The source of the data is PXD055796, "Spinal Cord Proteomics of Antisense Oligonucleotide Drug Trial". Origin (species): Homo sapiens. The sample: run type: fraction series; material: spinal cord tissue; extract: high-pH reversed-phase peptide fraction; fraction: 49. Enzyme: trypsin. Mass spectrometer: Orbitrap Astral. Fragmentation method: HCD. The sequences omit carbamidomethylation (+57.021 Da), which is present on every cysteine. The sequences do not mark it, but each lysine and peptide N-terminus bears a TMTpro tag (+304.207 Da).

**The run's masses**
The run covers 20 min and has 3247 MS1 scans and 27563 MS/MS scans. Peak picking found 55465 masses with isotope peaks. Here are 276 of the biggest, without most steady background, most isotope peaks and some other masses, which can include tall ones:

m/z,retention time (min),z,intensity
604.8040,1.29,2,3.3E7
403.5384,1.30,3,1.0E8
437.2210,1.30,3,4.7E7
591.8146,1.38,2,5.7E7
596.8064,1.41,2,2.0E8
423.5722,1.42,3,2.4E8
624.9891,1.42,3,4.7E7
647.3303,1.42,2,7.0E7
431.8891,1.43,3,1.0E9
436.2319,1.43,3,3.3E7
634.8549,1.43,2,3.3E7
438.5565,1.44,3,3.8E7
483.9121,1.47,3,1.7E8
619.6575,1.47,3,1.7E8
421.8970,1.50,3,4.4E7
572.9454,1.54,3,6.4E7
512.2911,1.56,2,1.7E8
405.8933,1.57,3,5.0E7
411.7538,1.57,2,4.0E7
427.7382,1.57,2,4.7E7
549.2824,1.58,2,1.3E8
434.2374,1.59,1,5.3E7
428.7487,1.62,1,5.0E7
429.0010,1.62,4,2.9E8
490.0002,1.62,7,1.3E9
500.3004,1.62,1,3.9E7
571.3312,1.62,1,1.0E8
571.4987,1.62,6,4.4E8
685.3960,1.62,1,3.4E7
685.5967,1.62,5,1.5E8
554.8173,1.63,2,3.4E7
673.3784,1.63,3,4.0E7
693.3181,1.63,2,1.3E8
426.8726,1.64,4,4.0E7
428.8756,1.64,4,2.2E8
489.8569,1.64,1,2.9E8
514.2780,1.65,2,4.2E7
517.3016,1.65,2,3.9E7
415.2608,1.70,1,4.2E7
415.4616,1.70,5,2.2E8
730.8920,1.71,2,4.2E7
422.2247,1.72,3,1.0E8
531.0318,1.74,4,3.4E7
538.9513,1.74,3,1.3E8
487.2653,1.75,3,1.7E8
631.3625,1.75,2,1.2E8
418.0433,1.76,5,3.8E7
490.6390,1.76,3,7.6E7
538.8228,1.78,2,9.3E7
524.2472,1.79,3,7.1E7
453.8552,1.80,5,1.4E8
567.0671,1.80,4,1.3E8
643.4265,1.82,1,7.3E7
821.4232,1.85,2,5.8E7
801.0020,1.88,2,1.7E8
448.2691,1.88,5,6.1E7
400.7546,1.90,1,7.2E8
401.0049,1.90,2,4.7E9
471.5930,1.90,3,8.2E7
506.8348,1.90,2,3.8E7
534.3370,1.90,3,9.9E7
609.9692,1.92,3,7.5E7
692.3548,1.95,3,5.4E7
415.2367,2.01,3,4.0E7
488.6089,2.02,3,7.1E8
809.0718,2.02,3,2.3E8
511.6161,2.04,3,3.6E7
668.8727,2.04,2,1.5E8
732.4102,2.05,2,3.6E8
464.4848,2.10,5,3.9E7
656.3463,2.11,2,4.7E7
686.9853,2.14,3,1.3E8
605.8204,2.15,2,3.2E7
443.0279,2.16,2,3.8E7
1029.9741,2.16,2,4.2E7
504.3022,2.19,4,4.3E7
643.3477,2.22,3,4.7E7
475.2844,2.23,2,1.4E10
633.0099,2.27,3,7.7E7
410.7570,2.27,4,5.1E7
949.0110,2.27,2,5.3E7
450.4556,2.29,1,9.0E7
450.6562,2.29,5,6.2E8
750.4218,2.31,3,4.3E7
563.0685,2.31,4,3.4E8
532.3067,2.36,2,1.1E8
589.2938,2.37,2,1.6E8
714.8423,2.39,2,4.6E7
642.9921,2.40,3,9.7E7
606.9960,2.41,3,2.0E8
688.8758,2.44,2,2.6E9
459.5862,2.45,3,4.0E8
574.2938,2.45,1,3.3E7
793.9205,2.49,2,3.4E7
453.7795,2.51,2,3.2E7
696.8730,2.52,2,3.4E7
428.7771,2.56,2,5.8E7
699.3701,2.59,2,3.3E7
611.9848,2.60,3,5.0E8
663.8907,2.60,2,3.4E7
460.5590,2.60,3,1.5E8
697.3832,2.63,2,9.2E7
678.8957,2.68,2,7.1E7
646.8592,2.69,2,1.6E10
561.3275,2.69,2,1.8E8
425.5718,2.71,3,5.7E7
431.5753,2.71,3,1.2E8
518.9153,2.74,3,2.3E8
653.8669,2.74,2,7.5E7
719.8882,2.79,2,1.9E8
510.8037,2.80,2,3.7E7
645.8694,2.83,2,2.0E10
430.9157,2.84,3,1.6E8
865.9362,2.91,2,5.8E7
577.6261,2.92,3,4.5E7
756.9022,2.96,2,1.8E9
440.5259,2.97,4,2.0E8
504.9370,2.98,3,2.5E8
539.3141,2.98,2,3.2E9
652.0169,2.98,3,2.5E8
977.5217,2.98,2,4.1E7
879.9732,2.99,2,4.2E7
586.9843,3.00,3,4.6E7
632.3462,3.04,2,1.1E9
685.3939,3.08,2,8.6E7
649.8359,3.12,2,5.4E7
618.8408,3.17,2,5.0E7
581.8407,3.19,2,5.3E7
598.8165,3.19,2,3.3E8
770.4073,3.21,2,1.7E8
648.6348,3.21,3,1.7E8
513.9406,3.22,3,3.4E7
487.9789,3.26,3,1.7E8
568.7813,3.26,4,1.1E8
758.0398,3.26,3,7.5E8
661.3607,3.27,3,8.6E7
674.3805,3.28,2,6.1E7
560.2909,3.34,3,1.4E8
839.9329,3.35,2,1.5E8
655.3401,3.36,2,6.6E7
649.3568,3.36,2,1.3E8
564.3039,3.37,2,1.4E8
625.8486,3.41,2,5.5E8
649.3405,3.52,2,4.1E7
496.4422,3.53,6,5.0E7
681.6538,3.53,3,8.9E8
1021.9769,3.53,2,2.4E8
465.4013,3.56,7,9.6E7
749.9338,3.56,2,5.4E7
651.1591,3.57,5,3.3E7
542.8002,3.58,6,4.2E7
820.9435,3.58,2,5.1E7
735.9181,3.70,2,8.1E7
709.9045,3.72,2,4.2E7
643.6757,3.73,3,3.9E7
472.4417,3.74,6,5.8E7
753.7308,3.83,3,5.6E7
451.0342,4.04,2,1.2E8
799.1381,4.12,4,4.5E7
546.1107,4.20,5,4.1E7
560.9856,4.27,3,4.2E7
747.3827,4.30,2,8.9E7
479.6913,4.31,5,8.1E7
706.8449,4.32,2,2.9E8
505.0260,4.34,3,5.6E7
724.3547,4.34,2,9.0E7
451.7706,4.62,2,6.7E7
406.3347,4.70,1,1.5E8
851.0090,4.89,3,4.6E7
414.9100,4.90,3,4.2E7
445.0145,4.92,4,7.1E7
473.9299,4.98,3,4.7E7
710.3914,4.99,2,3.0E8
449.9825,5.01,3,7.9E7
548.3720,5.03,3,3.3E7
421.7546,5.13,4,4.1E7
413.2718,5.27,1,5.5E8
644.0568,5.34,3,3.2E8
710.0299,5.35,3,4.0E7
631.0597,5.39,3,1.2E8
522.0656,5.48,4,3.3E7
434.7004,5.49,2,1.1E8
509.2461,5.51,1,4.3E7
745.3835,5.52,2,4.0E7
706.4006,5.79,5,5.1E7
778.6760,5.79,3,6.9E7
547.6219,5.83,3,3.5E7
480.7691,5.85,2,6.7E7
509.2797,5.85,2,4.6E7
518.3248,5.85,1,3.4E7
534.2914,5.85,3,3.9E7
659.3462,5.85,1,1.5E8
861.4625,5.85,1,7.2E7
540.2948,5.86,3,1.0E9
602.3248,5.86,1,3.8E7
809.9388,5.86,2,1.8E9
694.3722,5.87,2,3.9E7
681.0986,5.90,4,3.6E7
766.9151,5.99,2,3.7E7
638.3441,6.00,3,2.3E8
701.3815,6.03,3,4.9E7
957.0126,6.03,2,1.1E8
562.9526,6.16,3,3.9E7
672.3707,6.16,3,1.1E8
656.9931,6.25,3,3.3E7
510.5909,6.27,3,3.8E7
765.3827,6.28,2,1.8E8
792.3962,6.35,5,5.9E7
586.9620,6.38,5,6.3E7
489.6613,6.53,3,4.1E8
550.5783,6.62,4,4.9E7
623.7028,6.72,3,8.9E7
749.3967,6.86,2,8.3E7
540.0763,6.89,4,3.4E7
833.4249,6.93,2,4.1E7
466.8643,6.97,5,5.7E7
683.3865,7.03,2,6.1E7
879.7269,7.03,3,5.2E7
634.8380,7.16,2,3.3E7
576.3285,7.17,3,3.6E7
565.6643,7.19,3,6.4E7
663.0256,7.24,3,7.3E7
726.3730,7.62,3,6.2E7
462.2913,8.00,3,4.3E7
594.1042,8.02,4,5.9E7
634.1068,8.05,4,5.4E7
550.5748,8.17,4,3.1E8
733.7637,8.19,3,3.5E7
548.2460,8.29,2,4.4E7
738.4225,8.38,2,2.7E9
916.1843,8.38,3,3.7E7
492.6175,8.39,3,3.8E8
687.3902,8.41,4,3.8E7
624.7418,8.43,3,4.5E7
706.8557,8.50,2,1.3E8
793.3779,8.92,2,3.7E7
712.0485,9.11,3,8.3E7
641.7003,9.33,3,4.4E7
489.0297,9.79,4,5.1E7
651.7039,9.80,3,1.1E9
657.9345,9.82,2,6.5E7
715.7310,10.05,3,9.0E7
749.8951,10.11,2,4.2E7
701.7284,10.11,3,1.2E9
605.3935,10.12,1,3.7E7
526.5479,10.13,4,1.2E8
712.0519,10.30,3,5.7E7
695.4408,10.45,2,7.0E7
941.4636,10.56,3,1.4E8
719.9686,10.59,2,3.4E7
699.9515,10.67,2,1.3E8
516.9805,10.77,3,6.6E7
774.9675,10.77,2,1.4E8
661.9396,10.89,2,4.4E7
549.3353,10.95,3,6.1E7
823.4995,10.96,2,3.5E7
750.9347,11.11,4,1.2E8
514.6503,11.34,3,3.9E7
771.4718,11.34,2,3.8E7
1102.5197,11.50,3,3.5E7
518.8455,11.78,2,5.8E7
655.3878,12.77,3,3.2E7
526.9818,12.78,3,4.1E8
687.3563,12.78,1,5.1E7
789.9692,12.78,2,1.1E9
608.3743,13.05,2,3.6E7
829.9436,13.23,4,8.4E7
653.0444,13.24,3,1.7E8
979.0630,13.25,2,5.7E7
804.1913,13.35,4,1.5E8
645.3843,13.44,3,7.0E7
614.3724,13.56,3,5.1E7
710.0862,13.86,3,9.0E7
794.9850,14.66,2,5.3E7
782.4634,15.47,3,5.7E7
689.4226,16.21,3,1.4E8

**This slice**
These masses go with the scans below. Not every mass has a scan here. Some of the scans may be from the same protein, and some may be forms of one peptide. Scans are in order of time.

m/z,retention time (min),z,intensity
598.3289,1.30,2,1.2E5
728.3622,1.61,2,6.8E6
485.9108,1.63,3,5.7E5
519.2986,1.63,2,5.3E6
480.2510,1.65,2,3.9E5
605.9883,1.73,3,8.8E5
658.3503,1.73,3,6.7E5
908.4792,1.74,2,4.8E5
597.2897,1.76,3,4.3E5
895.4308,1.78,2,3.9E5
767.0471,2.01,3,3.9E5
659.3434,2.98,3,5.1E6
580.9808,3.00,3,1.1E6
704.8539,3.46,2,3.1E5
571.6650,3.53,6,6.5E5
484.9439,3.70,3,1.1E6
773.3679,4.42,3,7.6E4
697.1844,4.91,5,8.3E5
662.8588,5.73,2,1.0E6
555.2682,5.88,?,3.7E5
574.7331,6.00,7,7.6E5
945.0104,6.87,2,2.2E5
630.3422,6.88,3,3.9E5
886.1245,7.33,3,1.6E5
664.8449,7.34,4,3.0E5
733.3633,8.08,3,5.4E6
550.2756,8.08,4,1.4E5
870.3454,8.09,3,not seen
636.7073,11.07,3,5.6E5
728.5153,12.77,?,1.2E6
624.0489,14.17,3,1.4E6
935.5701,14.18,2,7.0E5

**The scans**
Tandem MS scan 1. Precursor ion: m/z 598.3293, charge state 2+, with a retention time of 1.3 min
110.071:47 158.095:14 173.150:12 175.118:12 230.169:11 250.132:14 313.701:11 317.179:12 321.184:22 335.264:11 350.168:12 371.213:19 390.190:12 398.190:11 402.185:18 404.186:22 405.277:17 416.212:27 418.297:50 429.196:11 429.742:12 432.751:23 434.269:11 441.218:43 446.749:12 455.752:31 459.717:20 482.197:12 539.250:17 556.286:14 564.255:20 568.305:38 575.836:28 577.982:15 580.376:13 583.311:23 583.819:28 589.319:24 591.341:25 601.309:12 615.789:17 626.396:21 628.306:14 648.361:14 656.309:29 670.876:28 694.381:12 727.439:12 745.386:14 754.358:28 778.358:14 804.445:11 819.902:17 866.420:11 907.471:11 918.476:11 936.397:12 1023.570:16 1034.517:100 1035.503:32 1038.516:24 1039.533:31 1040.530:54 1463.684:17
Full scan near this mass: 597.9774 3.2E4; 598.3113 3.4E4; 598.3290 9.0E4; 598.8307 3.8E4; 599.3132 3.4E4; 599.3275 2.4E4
Marked peaks: 418.297 b1; 110.071 imm H; 441.218 y3; 589.319 prec-H2O^2; 626.396 b3; 158.095 y1-NH3; 778.358 y6; 175.118 y1; 446.749 b5^2
Match: LHAEHER
Confidence: 95%

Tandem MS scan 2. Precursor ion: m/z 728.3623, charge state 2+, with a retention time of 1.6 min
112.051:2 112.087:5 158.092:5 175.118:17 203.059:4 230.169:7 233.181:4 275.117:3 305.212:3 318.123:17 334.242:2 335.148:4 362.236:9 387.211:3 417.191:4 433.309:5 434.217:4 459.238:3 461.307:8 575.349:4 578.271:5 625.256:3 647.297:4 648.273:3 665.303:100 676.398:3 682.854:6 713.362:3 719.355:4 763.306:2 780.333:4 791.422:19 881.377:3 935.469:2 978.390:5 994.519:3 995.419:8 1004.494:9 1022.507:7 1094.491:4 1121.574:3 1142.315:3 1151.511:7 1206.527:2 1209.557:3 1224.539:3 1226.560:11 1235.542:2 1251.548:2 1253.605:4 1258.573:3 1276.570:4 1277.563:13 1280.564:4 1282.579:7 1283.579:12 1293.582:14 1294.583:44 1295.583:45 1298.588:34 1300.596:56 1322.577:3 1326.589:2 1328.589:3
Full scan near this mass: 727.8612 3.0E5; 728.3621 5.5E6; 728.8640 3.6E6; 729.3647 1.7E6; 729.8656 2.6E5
Marked peaks: 665.303 y6; 791.422 b5; 175.118 y1; 318.123 y2-NH3; 1004.494 b8-H2O; 362.236 b1; 461.307 b2; 995.419 y9; 1022.507 b8; 578.271 y5; 112.087 imm R-NH3; 433.309 a2; 978.390 y9-NH3; 158.092 y1-NH3; 417.191 y3-NH3; 335.148 y2; 1094.491 y10; 647.297 y6-H2O; 780.333 y7; 719.355 prec-H2O^2; 434.217 y3; 575.349 b3; 305.212 whole tag; 881.377 y8; 1121.574 b9; 648.273 y6-NH3; 676.398 b4; 334.242 a1; 763.306 y7-NH3; 935.469 b7
Match: GVNTDSGSVCR
Confidence: 99%

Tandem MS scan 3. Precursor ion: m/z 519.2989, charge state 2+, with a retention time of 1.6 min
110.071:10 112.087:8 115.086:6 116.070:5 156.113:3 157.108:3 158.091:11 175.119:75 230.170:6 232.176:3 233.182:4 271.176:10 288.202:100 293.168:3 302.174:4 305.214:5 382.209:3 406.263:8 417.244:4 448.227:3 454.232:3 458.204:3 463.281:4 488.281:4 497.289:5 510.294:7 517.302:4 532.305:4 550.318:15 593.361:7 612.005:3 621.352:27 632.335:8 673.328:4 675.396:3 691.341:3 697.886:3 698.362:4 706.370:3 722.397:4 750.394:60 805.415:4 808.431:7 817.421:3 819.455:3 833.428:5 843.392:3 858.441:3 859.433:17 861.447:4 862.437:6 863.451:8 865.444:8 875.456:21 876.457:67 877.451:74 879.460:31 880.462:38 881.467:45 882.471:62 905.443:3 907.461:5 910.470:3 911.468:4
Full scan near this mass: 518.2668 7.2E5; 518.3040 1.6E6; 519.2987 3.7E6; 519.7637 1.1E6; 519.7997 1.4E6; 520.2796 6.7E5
Marked peaks: 288.202 y2; 175.119 y1; 750.394 b5; 621.352 b4; 550.318 b3; 158.091 y1-NH3; 271.176 y2-NH3; 406.263 b1; 632.335 y6; 112.087 imm R-NH3; 510.294 prec-H2O^2; 593.361 a4; 305.214 whole tag; 463.281 b2; 488.281 y4; 532.305 b3-H2O; 417.244 y3; 722.397 a5; 157.108 y1-H2O
Match: TGSAELR
Confidence: 85%
Alternative assignments: TGSAEIR (10%)

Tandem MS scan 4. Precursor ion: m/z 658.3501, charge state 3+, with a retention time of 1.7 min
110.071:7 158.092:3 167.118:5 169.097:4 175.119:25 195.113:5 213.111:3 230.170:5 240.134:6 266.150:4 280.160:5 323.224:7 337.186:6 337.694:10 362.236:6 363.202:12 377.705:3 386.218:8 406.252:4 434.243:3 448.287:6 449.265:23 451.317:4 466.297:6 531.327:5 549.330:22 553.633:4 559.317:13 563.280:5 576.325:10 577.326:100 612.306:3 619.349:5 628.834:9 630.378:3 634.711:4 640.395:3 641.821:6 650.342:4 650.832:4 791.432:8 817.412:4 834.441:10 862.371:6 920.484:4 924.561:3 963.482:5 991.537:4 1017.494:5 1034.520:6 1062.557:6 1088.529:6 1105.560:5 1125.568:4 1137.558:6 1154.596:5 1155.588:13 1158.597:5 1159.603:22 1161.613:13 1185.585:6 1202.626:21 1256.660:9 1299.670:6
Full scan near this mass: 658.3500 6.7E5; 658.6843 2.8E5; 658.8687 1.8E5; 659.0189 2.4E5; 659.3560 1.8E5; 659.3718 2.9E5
Marked peaks: 577.326 b3; 175.119 y1; 449.265 b2; 549.330 a3; 559.317 b3-H2O; 363.202 internal PPPA; 834.441 y7; 641.821 y12-NH3^2; 1185.585 y11-NH3; 1034.520 y9; 362.236 b1; 1088.529 y10-NH3; 337.186 internal PPAA; 240.134 internal PAA; 1299.670 y12; 619.349 y5; 963.482 y8; 195.113 internal PP; 563.280 internal PPPAAE; 1017.494 y9-NH3; 167.118 internal PP-CO; 1105.560 y10; 169.097 internal PA; 817.412 y7-NH3; 650.342 y12^2; 266.150 internal PPA; 158.092 y1-NH3
Match: GSQPPPAAESQSSLR(cit)R
Confidence: 80%

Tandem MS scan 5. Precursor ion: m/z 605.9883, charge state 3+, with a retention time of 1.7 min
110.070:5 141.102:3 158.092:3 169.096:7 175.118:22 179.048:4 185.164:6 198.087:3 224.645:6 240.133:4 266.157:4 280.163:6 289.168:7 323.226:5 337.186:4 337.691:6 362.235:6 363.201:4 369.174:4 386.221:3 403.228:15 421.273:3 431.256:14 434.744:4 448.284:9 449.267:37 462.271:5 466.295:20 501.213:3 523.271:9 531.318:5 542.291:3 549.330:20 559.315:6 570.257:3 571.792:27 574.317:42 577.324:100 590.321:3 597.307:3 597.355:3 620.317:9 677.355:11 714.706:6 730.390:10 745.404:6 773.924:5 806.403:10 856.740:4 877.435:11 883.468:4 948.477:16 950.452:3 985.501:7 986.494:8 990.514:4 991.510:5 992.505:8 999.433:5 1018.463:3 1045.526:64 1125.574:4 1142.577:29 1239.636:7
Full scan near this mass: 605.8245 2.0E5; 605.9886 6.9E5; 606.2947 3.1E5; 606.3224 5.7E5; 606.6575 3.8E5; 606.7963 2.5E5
Marked peaks: 577.324 b3; 1045.526 y10; 449.267 b2; 1142.577 y11; 571.792 y11^2; 175.118 y1; 549.330 a3; 948.477 y9; 431.256 b2-H2O; 677.355 y6; 877.435 y8; 806.403 y7; 523.271 y10^2; 620.317 y12^2; 1239.636 y12; 169.096 internal PA; 362.235 b1; 559.315 b3-H2O; 462.271 y4; 363.201 internal PPPA; 369.174 internal PAAE; 337.186 internal PPAA; 240.133 internal PAA; 158.092 y1-NH3; 421.273 a2; 141.102 internal PA-CO; 590.321 y5
Match: GSQPPPAAESQSSLR
Confidence: 99%

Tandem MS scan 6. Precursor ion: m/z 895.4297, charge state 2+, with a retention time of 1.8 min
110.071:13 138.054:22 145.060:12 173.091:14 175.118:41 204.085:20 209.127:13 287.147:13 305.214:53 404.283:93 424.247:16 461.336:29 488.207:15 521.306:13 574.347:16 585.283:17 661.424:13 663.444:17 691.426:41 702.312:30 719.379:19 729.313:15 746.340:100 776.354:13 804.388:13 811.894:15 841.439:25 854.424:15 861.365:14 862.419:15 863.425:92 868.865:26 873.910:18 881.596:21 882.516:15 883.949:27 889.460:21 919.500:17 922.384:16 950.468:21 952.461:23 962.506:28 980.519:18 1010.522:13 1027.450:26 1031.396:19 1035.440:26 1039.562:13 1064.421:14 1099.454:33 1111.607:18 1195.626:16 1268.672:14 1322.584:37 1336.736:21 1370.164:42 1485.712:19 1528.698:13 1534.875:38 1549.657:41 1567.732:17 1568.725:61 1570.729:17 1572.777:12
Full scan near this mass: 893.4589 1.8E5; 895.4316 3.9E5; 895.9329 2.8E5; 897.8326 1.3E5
Marked peaks: 746.340 y7-CH4SO; 404.283 b1; 305.214 whole tag; 691.426 b4; 175.118 y1; 1322.584 y13-CH4SO; 1099.454 y10; 962.506 b7-H2O; 980.519 b7; 1195.626 b9; 574.347 b3-H2O; 861.365 y8-CH4SO
Match: VTSVSSDSQTGM(ox)DR
Confidence: 90%

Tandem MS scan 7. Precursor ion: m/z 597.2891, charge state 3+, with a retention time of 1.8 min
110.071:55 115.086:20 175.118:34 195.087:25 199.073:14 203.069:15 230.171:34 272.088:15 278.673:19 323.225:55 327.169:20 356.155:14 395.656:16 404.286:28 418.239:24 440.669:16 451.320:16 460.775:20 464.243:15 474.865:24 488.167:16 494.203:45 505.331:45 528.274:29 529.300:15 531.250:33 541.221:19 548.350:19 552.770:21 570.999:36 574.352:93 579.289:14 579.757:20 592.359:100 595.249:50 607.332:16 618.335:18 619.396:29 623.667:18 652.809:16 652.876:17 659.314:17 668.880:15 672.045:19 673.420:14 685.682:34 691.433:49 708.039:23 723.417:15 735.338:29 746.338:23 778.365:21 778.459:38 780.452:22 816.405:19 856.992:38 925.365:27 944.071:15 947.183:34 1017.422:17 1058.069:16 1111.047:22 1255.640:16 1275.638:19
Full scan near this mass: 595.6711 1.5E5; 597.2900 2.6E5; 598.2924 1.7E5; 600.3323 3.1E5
Same neutral mass as scan 6, at another charge and at about the same time. The peaks in common include that scan's b1, b4 and y1.
Marked peaks: 592.359 b3; 574.352 b3-H2O; 595.249 y5; 691.433 b4; 494.203 y4; 505.331 b2; 778.459 b5; 175.118 y1; 531.250 y5-CH4SO; 404.286 b1; 925.365 y8; 746.338 y7-CH4SO; 541.221 y10-H2O^2; 659.314 y6-CH4SO; 673.420 b4-H2O
Match: VTSVSSDSQTGM(ox)DR
Confidence: 99%

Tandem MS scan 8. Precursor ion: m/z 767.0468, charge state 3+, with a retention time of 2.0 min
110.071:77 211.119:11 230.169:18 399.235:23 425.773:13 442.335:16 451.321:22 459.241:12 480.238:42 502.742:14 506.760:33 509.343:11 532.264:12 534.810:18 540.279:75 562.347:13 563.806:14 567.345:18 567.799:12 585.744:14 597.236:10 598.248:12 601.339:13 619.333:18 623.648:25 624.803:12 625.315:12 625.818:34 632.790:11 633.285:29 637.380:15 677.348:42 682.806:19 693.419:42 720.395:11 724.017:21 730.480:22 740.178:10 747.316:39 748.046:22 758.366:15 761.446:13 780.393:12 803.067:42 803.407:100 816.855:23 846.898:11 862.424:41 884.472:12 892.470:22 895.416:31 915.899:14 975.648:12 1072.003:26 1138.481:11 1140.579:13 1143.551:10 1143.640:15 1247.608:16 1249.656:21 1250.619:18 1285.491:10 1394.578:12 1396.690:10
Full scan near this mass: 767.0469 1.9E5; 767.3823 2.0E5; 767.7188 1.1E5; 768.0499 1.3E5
Marked peaks: 110.071 imm H; 693.419 y3; 677.348 b3; 747.316 b10^2; 895.416 b5; 451.321 y1; 682.806 b9^2; 1143.640 y7; 915.899 b13-H2O^2; 563.806 y7-NH3^2; 562.347 y2-NH3; 1138.481 b7-H2O
Match: QEDSMCTHAEINQK
Confidence: 99%

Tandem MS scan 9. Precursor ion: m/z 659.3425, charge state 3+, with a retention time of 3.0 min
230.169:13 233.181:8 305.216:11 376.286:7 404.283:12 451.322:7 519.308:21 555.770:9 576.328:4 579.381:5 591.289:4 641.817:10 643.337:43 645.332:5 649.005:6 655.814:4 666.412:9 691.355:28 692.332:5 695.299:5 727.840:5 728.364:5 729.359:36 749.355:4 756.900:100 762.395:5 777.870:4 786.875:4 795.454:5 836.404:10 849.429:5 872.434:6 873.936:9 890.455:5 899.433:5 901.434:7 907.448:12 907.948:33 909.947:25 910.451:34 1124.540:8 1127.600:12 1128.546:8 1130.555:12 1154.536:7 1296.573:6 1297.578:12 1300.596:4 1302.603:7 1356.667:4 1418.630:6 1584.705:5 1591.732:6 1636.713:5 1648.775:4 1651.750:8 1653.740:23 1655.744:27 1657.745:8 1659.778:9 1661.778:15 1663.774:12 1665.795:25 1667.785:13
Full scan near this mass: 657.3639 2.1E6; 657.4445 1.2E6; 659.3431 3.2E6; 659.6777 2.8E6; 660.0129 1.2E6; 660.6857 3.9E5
Marked peaks: nothing assigned
Match: unidentified

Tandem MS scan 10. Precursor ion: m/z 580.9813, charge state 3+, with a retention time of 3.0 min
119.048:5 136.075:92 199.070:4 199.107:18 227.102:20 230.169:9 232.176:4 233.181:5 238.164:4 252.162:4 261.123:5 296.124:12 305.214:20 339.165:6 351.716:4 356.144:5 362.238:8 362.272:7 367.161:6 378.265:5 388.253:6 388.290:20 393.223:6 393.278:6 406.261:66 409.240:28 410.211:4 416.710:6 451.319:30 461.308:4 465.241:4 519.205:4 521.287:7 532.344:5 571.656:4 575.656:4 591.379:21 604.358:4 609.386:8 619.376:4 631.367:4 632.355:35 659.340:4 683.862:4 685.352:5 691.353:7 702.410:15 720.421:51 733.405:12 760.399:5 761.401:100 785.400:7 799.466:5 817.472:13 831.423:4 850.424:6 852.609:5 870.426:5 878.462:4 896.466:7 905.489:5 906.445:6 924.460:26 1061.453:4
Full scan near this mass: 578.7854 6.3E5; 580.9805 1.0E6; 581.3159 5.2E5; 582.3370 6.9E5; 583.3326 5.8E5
Marked peaks: 761.401 b4; 136.075 imm Y; 406.261 b1; 720.421 y4; 632.355 b3; 451.319 y1; 409.240 y5^2; 924.460 b5; 591.379 y3; 305.214 whole tag; 227.102 internal PE; 199.107 internal PE-CO; 702.410 y4-H2O; 817.472 y5; 733.405 a4; 296.124 internal PES(-h2o); 896.466 a5; 367.161 internal PES(-h2o)A; 906.445 b5-H2O; 378.265 a1; 356.144 internal PEE; 799.466 y5-H2O; 261.123 internal YP; 604.358 a3; 659.340 y9-H2O^2; 199.070 internal ES(-h2o); 519.205 internal PEEY
Match: TPEEYPES(-h2o)AK
Confidence: 65%
Alternative assignments: TPEEYPE(-h2o)SAK (25%)

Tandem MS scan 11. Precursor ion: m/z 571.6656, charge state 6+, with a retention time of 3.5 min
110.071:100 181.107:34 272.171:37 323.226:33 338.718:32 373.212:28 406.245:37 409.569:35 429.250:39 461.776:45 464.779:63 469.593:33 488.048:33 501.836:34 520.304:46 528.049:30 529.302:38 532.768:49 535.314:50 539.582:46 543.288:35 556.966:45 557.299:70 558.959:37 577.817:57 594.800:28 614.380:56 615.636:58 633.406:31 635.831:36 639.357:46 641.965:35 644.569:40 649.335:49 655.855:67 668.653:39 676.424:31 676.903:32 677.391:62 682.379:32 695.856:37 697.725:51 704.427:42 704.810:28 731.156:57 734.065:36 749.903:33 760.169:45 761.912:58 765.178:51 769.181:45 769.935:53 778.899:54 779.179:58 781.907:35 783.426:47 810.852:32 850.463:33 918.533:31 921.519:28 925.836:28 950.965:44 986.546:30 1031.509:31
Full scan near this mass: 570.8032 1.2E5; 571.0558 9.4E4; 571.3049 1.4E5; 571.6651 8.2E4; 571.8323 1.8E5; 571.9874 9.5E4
Marked peaks: nothing assigned
Match: none found

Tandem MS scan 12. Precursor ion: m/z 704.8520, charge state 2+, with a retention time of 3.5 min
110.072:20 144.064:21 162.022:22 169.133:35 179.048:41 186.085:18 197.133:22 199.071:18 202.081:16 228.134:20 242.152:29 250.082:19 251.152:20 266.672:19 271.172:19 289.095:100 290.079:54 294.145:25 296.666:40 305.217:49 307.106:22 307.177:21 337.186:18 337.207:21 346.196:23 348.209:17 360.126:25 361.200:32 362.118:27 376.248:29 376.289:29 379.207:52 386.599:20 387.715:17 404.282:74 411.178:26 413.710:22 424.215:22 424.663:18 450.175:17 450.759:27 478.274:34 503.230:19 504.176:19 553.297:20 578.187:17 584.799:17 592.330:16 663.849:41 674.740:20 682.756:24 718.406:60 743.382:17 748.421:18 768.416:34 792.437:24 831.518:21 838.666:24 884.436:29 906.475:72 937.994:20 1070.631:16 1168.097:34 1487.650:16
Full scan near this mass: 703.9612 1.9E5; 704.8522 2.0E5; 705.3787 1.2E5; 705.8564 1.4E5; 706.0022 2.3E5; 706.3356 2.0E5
Marked peaks: nothing assigned
Match: not identified

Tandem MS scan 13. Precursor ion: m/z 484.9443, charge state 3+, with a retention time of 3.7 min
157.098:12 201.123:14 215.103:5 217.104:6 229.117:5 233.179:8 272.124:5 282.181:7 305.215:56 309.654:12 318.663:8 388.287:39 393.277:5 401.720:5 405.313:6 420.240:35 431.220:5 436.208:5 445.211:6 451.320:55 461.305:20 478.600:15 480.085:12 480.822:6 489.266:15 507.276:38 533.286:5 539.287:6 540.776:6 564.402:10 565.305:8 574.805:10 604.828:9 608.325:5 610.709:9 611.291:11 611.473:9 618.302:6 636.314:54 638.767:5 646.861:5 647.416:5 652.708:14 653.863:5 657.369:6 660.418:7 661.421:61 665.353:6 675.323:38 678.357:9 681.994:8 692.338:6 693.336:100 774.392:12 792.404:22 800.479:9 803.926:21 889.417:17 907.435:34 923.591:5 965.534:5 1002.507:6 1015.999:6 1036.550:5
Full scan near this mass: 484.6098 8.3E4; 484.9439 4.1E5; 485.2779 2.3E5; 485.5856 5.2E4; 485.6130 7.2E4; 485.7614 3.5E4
Marked peaks: 693.336 b4; 661.421 y3; 305.215 whole tag; 451.320 y1; 636.314 b3; 507.276 b2; 675.323 b4-H2O; 420.240 b1; 792.404 b5; 889.417 b6; 489.266 b2-H2O; 774.392 b5-H2O; 157.098 internal GV; 564.402 y2; 800.479 y5-NH3; 618.302 b3-H2O; 1002.507 b7; 608.325 a3
Match: DSEGVD(-h2o)IK
Confidence: 90%

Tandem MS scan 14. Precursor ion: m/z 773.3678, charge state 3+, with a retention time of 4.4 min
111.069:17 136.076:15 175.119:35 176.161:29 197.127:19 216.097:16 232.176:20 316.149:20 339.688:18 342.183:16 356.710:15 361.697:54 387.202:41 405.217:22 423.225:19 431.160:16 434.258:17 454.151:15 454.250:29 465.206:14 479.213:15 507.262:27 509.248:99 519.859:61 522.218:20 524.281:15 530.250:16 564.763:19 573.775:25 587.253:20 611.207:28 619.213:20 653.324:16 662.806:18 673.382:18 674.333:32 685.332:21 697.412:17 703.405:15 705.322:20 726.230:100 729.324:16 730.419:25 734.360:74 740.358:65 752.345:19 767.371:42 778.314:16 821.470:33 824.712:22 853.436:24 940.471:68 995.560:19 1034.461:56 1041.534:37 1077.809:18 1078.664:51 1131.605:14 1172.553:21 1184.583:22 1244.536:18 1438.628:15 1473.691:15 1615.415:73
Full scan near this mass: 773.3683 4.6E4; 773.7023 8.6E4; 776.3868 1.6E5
Marked peaks: 509.248 b7^2; 940.471 y8; 740.358 y6; 767.371 prec-H2O^3; 1041.534 y9; 175.119 y1; 507.262 y4-NH3; 573.775 b8^2; 853.436 y7; 1172.553 y10; 564.763 b8-H2O^2; 423.225 b5^2; 653.324 y5; 524.281 y4; 479.213 internal SEYV; 136.076 imm Y
Match: HTSQSGDEMTSLSEYVSR
Confidence: 99%

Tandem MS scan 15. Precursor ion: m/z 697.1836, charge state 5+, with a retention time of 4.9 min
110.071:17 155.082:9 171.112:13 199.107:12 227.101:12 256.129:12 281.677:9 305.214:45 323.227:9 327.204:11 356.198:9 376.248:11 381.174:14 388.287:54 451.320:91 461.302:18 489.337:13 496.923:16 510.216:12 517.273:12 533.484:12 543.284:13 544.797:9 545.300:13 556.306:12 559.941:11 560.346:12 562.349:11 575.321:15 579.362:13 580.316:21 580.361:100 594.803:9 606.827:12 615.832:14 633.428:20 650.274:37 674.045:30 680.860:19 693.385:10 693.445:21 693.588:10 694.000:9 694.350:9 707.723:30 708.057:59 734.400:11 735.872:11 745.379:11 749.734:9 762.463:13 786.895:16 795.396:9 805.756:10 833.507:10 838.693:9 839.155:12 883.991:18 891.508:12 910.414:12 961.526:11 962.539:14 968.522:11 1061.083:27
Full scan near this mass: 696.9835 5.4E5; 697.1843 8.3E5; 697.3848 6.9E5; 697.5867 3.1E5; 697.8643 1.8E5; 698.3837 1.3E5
Marked peaks: nothing assigned
Match: no confident match

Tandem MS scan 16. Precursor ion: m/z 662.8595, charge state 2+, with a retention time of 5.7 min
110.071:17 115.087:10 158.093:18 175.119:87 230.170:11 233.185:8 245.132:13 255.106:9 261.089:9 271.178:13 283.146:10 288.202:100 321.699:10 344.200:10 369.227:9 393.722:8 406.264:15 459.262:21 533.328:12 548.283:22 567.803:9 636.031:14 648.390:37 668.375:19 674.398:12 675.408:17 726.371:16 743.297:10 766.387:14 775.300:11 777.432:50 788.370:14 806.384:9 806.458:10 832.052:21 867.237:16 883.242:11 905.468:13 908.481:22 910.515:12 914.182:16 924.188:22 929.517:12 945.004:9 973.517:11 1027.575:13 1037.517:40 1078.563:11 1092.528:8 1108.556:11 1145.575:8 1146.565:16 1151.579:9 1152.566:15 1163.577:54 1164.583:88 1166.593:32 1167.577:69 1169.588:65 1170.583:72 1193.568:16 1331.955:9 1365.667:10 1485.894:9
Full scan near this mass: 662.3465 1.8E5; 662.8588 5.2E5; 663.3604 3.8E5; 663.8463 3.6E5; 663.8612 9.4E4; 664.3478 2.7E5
Marked peaks: 288.202 y2; 175.119 y1; 777.432 b4; 1037.517 b6; 648.390 b3; 548.283 y4; 908.481 b5; 158.093 y1-NH3; 406.264 b1; 788.370 y6-H2O; 271.178 y2-NH3; 806.384 y6
Match: TLEEMELR
Confidence: 99%

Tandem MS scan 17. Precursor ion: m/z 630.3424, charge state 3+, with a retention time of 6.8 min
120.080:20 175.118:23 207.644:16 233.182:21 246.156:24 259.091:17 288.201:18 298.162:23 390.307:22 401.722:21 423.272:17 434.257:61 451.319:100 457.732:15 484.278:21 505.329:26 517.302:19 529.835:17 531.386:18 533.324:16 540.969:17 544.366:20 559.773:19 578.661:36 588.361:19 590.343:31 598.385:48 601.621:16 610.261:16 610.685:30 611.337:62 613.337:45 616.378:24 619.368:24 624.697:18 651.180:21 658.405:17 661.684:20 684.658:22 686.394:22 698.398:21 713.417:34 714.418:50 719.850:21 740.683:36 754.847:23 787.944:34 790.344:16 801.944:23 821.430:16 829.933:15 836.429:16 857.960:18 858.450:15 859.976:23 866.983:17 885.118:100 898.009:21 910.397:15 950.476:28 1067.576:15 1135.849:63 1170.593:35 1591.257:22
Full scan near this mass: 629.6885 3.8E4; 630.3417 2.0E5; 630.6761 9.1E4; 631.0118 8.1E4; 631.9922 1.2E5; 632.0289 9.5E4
Marked peaks: 451.319 y1; 434.257 b1; 598.385 y2; 713.417 y3; 590.343 b3; 505.329 a2; 120.080 imm F; 533.324 b2
Match: EVGTEENLDFK
Confidence: 99%

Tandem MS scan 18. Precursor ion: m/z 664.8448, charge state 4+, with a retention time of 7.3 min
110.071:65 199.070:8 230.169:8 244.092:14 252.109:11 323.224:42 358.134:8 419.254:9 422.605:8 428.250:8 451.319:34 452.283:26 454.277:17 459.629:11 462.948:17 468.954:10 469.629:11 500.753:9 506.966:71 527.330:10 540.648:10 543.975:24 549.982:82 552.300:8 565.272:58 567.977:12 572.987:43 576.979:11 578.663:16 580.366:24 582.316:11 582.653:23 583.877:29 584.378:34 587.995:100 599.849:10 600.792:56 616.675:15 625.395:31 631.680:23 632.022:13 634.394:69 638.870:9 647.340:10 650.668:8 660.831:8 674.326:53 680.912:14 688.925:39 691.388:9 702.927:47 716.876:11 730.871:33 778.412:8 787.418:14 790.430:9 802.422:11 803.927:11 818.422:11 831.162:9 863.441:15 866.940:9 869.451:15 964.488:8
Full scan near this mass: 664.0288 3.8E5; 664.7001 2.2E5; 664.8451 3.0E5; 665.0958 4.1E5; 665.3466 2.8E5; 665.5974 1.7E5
Marked peaks: 110.071 imm H; 565.272 b8^2; 600.792 b9^2; 674.326 b10^2; 451.319 y1; 730.871 b11^2; 580.366 y2; 863.441 b6; 787.418 b12^2; 500.753 b7^2; 691.388 b4; 964.488 y6-H2O
Match: VEGTDGHEAFLLTEGSEEK
Confidence: 99%

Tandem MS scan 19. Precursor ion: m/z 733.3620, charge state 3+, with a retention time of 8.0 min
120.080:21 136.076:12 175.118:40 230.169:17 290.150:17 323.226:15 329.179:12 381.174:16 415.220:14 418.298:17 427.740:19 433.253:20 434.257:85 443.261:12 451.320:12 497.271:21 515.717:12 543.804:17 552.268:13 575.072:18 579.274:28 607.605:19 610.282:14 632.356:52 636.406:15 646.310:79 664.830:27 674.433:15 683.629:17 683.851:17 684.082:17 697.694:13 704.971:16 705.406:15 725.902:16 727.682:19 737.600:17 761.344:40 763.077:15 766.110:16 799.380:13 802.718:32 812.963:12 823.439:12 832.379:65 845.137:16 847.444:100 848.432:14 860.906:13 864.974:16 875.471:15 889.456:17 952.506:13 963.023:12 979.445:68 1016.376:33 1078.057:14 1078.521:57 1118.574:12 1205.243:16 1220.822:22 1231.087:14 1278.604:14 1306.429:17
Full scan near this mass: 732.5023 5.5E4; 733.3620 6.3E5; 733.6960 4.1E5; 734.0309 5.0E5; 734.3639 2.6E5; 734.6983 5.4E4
Marked peaks: 847.444 b5; 434.257 b1; 646.310 y5; 979.445 y8; 832.379 y7; 1078.521 y9; 632.356 b3; 175.118 y1; 761.344 y6; 120.080 imm F; 727.682 prec-NH3^3; 290.150 y2; 381.174 y6^2; 329.179 internal TNI
Match: EPTTNICVFADEQVDR
Confidence: 99%

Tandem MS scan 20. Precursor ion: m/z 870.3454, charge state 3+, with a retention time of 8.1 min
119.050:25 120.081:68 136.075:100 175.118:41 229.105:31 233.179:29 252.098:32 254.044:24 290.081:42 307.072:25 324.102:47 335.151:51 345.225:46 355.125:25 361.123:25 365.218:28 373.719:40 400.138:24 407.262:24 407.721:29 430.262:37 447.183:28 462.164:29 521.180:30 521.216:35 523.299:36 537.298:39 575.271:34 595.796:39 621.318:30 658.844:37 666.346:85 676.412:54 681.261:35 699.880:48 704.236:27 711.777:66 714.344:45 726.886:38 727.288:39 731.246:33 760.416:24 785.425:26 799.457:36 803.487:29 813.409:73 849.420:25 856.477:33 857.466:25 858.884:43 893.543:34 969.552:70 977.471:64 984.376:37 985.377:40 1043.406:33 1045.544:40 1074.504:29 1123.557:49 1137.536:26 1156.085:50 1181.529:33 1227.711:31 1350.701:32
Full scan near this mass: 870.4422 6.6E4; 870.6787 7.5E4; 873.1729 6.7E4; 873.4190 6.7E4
Marked peaks: 136.075 imm Y; 666.346 b3; 813.409 b4; 120.081 imm F; 335.151 y2; 175.118 y1; 985.377 y8 iso1; 537.298 b2; 984.376 y8; 521.216 y4; 462.164 internal ACET
Match: TMEFYCEACETAMCGECR
Confidence: 90%

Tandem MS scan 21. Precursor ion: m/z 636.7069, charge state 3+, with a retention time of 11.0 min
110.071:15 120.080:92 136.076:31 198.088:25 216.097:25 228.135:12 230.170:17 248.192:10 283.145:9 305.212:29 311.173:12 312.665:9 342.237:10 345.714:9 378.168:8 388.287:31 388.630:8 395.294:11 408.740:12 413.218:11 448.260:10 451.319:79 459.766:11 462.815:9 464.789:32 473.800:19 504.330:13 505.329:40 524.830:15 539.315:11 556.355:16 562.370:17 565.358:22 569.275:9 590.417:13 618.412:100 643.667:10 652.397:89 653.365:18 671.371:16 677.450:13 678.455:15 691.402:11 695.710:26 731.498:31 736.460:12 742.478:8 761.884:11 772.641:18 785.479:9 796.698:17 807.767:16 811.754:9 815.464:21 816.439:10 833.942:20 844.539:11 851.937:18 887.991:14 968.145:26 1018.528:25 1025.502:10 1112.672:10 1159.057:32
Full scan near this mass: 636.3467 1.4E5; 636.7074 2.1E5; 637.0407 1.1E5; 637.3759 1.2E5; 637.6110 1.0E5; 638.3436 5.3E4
Marked peaks: 618.412 b3; 120.080 imm F; 652.397 y3; 451.319 y1; 505.329 b2; 136.076 imm Y; 731.498 b4; 305.212 whole tag; 565.358 y2; 815.464 y4; 590.417 a3
Match: SLIINTFYSNK
Confidence: 99%

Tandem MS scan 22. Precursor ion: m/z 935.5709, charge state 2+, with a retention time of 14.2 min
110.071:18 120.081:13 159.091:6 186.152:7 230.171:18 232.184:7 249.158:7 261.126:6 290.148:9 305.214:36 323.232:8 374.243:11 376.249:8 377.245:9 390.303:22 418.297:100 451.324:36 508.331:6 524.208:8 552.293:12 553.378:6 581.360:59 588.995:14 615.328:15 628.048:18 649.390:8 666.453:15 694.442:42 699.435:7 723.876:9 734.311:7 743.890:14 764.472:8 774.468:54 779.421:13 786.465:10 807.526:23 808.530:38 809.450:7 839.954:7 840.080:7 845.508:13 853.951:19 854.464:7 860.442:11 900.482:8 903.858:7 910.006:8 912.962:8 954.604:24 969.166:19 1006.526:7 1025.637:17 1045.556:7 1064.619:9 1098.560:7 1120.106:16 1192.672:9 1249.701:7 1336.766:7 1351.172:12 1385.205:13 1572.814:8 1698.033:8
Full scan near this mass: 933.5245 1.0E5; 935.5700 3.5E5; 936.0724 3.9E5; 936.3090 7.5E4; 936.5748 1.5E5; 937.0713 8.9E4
Marked peaks: 418.297 b1; 581.360 b2; 774.468 y4; 694.442 b3; 451.324 y1; 305.214 whole tag; 954.604 b5; 807.526 b4; 390.303 a1; 1025.637 b6; 666.453 a3; 845.508 y5; 120.081 imm F; 374.243 internal ILF; 290.148 internal FAA
Match: LYILFAAPPEK
Confidence: 99%

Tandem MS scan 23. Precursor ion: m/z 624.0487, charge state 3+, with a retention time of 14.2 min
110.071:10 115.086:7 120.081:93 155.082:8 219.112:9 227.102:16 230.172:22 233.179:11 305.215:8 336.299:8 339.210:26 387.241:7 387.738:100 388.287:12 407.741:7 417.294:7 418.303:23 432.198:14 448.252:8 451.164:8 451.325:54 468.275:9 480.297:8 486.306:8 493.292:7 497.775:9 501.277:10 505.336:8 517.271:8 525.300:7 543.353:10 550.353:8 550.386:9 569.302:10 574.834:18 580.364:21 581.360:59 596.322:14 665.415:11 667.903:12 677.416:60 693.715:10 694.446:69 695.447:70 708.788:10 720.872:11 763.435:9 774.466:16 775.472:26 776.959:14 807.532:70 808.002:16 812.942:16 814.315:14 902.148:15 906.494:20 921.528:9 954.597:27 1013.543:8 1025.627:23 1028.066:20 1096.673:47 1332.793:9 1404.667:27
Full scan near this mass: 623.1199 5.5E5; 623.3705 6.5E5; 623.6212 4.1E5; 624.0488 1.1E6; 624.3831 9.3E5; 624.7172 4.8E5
Same neutral mass as scan 22, in a different charge state and at about the same time. Recurring here: scan 22's b1, b2, b3, b4, b5, b6, y1 and y4.
Marked peaks: 387.738 y4^2; 120.081 imm F; 807.532 b4; 694.446 b3; 677.416 y3; 581.360 b2; 451.325 y1; 1096.673 b7; 954.597 b5; 339.210 y3^2; 418.303 b1; 1025.627 b6; 580.364 y2; 227.102 internal PE; 774.466 y4; 219.112 internal FA; 305.215 whole tag
Match: LYILFAAPPEK
Confidence: 99%

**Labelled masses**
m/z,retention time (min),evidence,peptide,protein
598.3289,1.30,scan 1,LHAEHER,ERC1
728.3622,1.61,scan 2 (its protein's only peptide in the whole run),GVNTDSGSVCR,PEPD (rests on one peptide)
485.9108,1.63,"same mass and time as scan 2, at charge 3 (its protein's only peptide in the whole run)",GVNTDSGSVCR,PEPD (rests on one peptide)
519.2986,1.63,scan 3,TGSAELR,TRIM3 (or a close relative)
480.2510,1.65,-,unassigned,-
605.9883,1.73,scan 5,GSQPPPAAESQSSLR,EPB41L2
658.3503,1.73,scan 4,GSQPPPAAESQSSLR(cit)R (uncertain),"EPB41L2, if the peptide is right"
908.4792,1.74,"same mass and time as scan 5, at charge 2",GSQPPPAAESQSSLR,EPB41L2
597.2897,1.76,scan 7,VTSVSSDSQTGM(ox)DR,PTPRZ1
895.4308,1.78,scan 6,VTSVSSDSQTGM(ox)DR,PTPRZ1
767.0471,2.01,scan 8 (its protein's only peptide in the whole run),QEDSMCTHAEINQK,FAM120B (rests on one peptide)
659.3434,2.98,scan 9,unassigned,-
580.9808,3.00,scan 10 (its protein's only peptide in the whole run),TPEEYPES(-h2o)AK (site uncertain),DDAH1 (rests on one peptide)
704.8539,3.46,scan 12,unassigned,-
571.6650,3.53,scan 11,unassigned,-
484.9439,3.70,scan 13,DSEGVD(-h2o)IK,EPB41L2
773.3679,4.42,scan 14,HTSQSGDEMTSLSEYVSR,HSP90AB1
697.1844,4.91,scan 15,unassigned,-
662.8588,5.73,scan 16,TLEEMELR,ERC1 (or a close relative)
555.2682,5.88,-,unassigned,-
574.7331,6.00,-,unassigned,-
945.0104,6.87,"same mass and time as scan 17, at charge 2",EVGTEENLDFK,PTPRZ1
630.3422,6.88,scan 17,EVGTEENLDFK,PTPRZ1
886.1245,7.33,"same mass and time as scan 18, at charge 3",VEGTDGHEAFLLTEGSEEK,MFN2
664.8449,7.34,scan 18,VEGTDGHEAFLLTEGSEEK,MFN2
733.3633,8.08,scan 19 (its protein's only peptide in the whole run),EPTTNICVFADEQVDR,L3HYPDH (rests on one peptide)
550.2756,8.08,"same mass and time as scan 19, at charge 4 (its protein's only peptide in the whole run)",EPTTNICVFADEQVDR,L3HYPDH (rests on one peptide)
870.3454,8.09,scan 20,TMEFYCEACETAMCGECR,TRIM3
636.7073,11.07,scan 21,SLIINTFYSNK,HSP90AB1 (or a close relative)
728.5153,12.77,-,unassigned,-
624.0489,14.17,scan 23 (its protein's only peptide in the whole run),LYILFAAPPEK,LARS2 (rests on one peptide)
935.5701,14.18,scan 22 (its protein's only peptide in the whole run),LYILFAAPPEK,LARS2 (rests on one peptide)

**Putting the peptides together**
- Scans 1 and 16: 2 peptides of ELKS/Rab6-interacting/CAST family member 1 (ERC1, Q8IUD2). These scans cover residues 270-276 and 287-294 of its 1116 residues. 1 of the peptides could also come from a close relative.
- Scans 3 and 20: 2 peptides of Tripartite motif-containing protein 3 (TRIM3, O75382). These scans cover residues 122-139 and 357-363 of its 744 residues. 1 of the peptides could also come from a close relative.
- Scans 5 and 13: 2 peptides of Band 4.1-like protein 2 (EPB41L2, O43491). These scans cover residues 46-60 and 413-420 of its 1005 residues. Scan 4 may belong here too.
- Scans 6, 7 and 17: 2 peptides of Receptor-type tyrosine-protein phosphatase zeta (PTPRZ1, P23471). These scans cover residues 184-194 and 1487-1500 of its 2315 residues.
- Scans 14 and 21: 2 peptides of Heat shock protein HSP 90-beta (HSP90AB1, P08238). These scans cover residues 26-36 and 458-475 of its 724 residues. 1 of the peptides could also come from a close relative.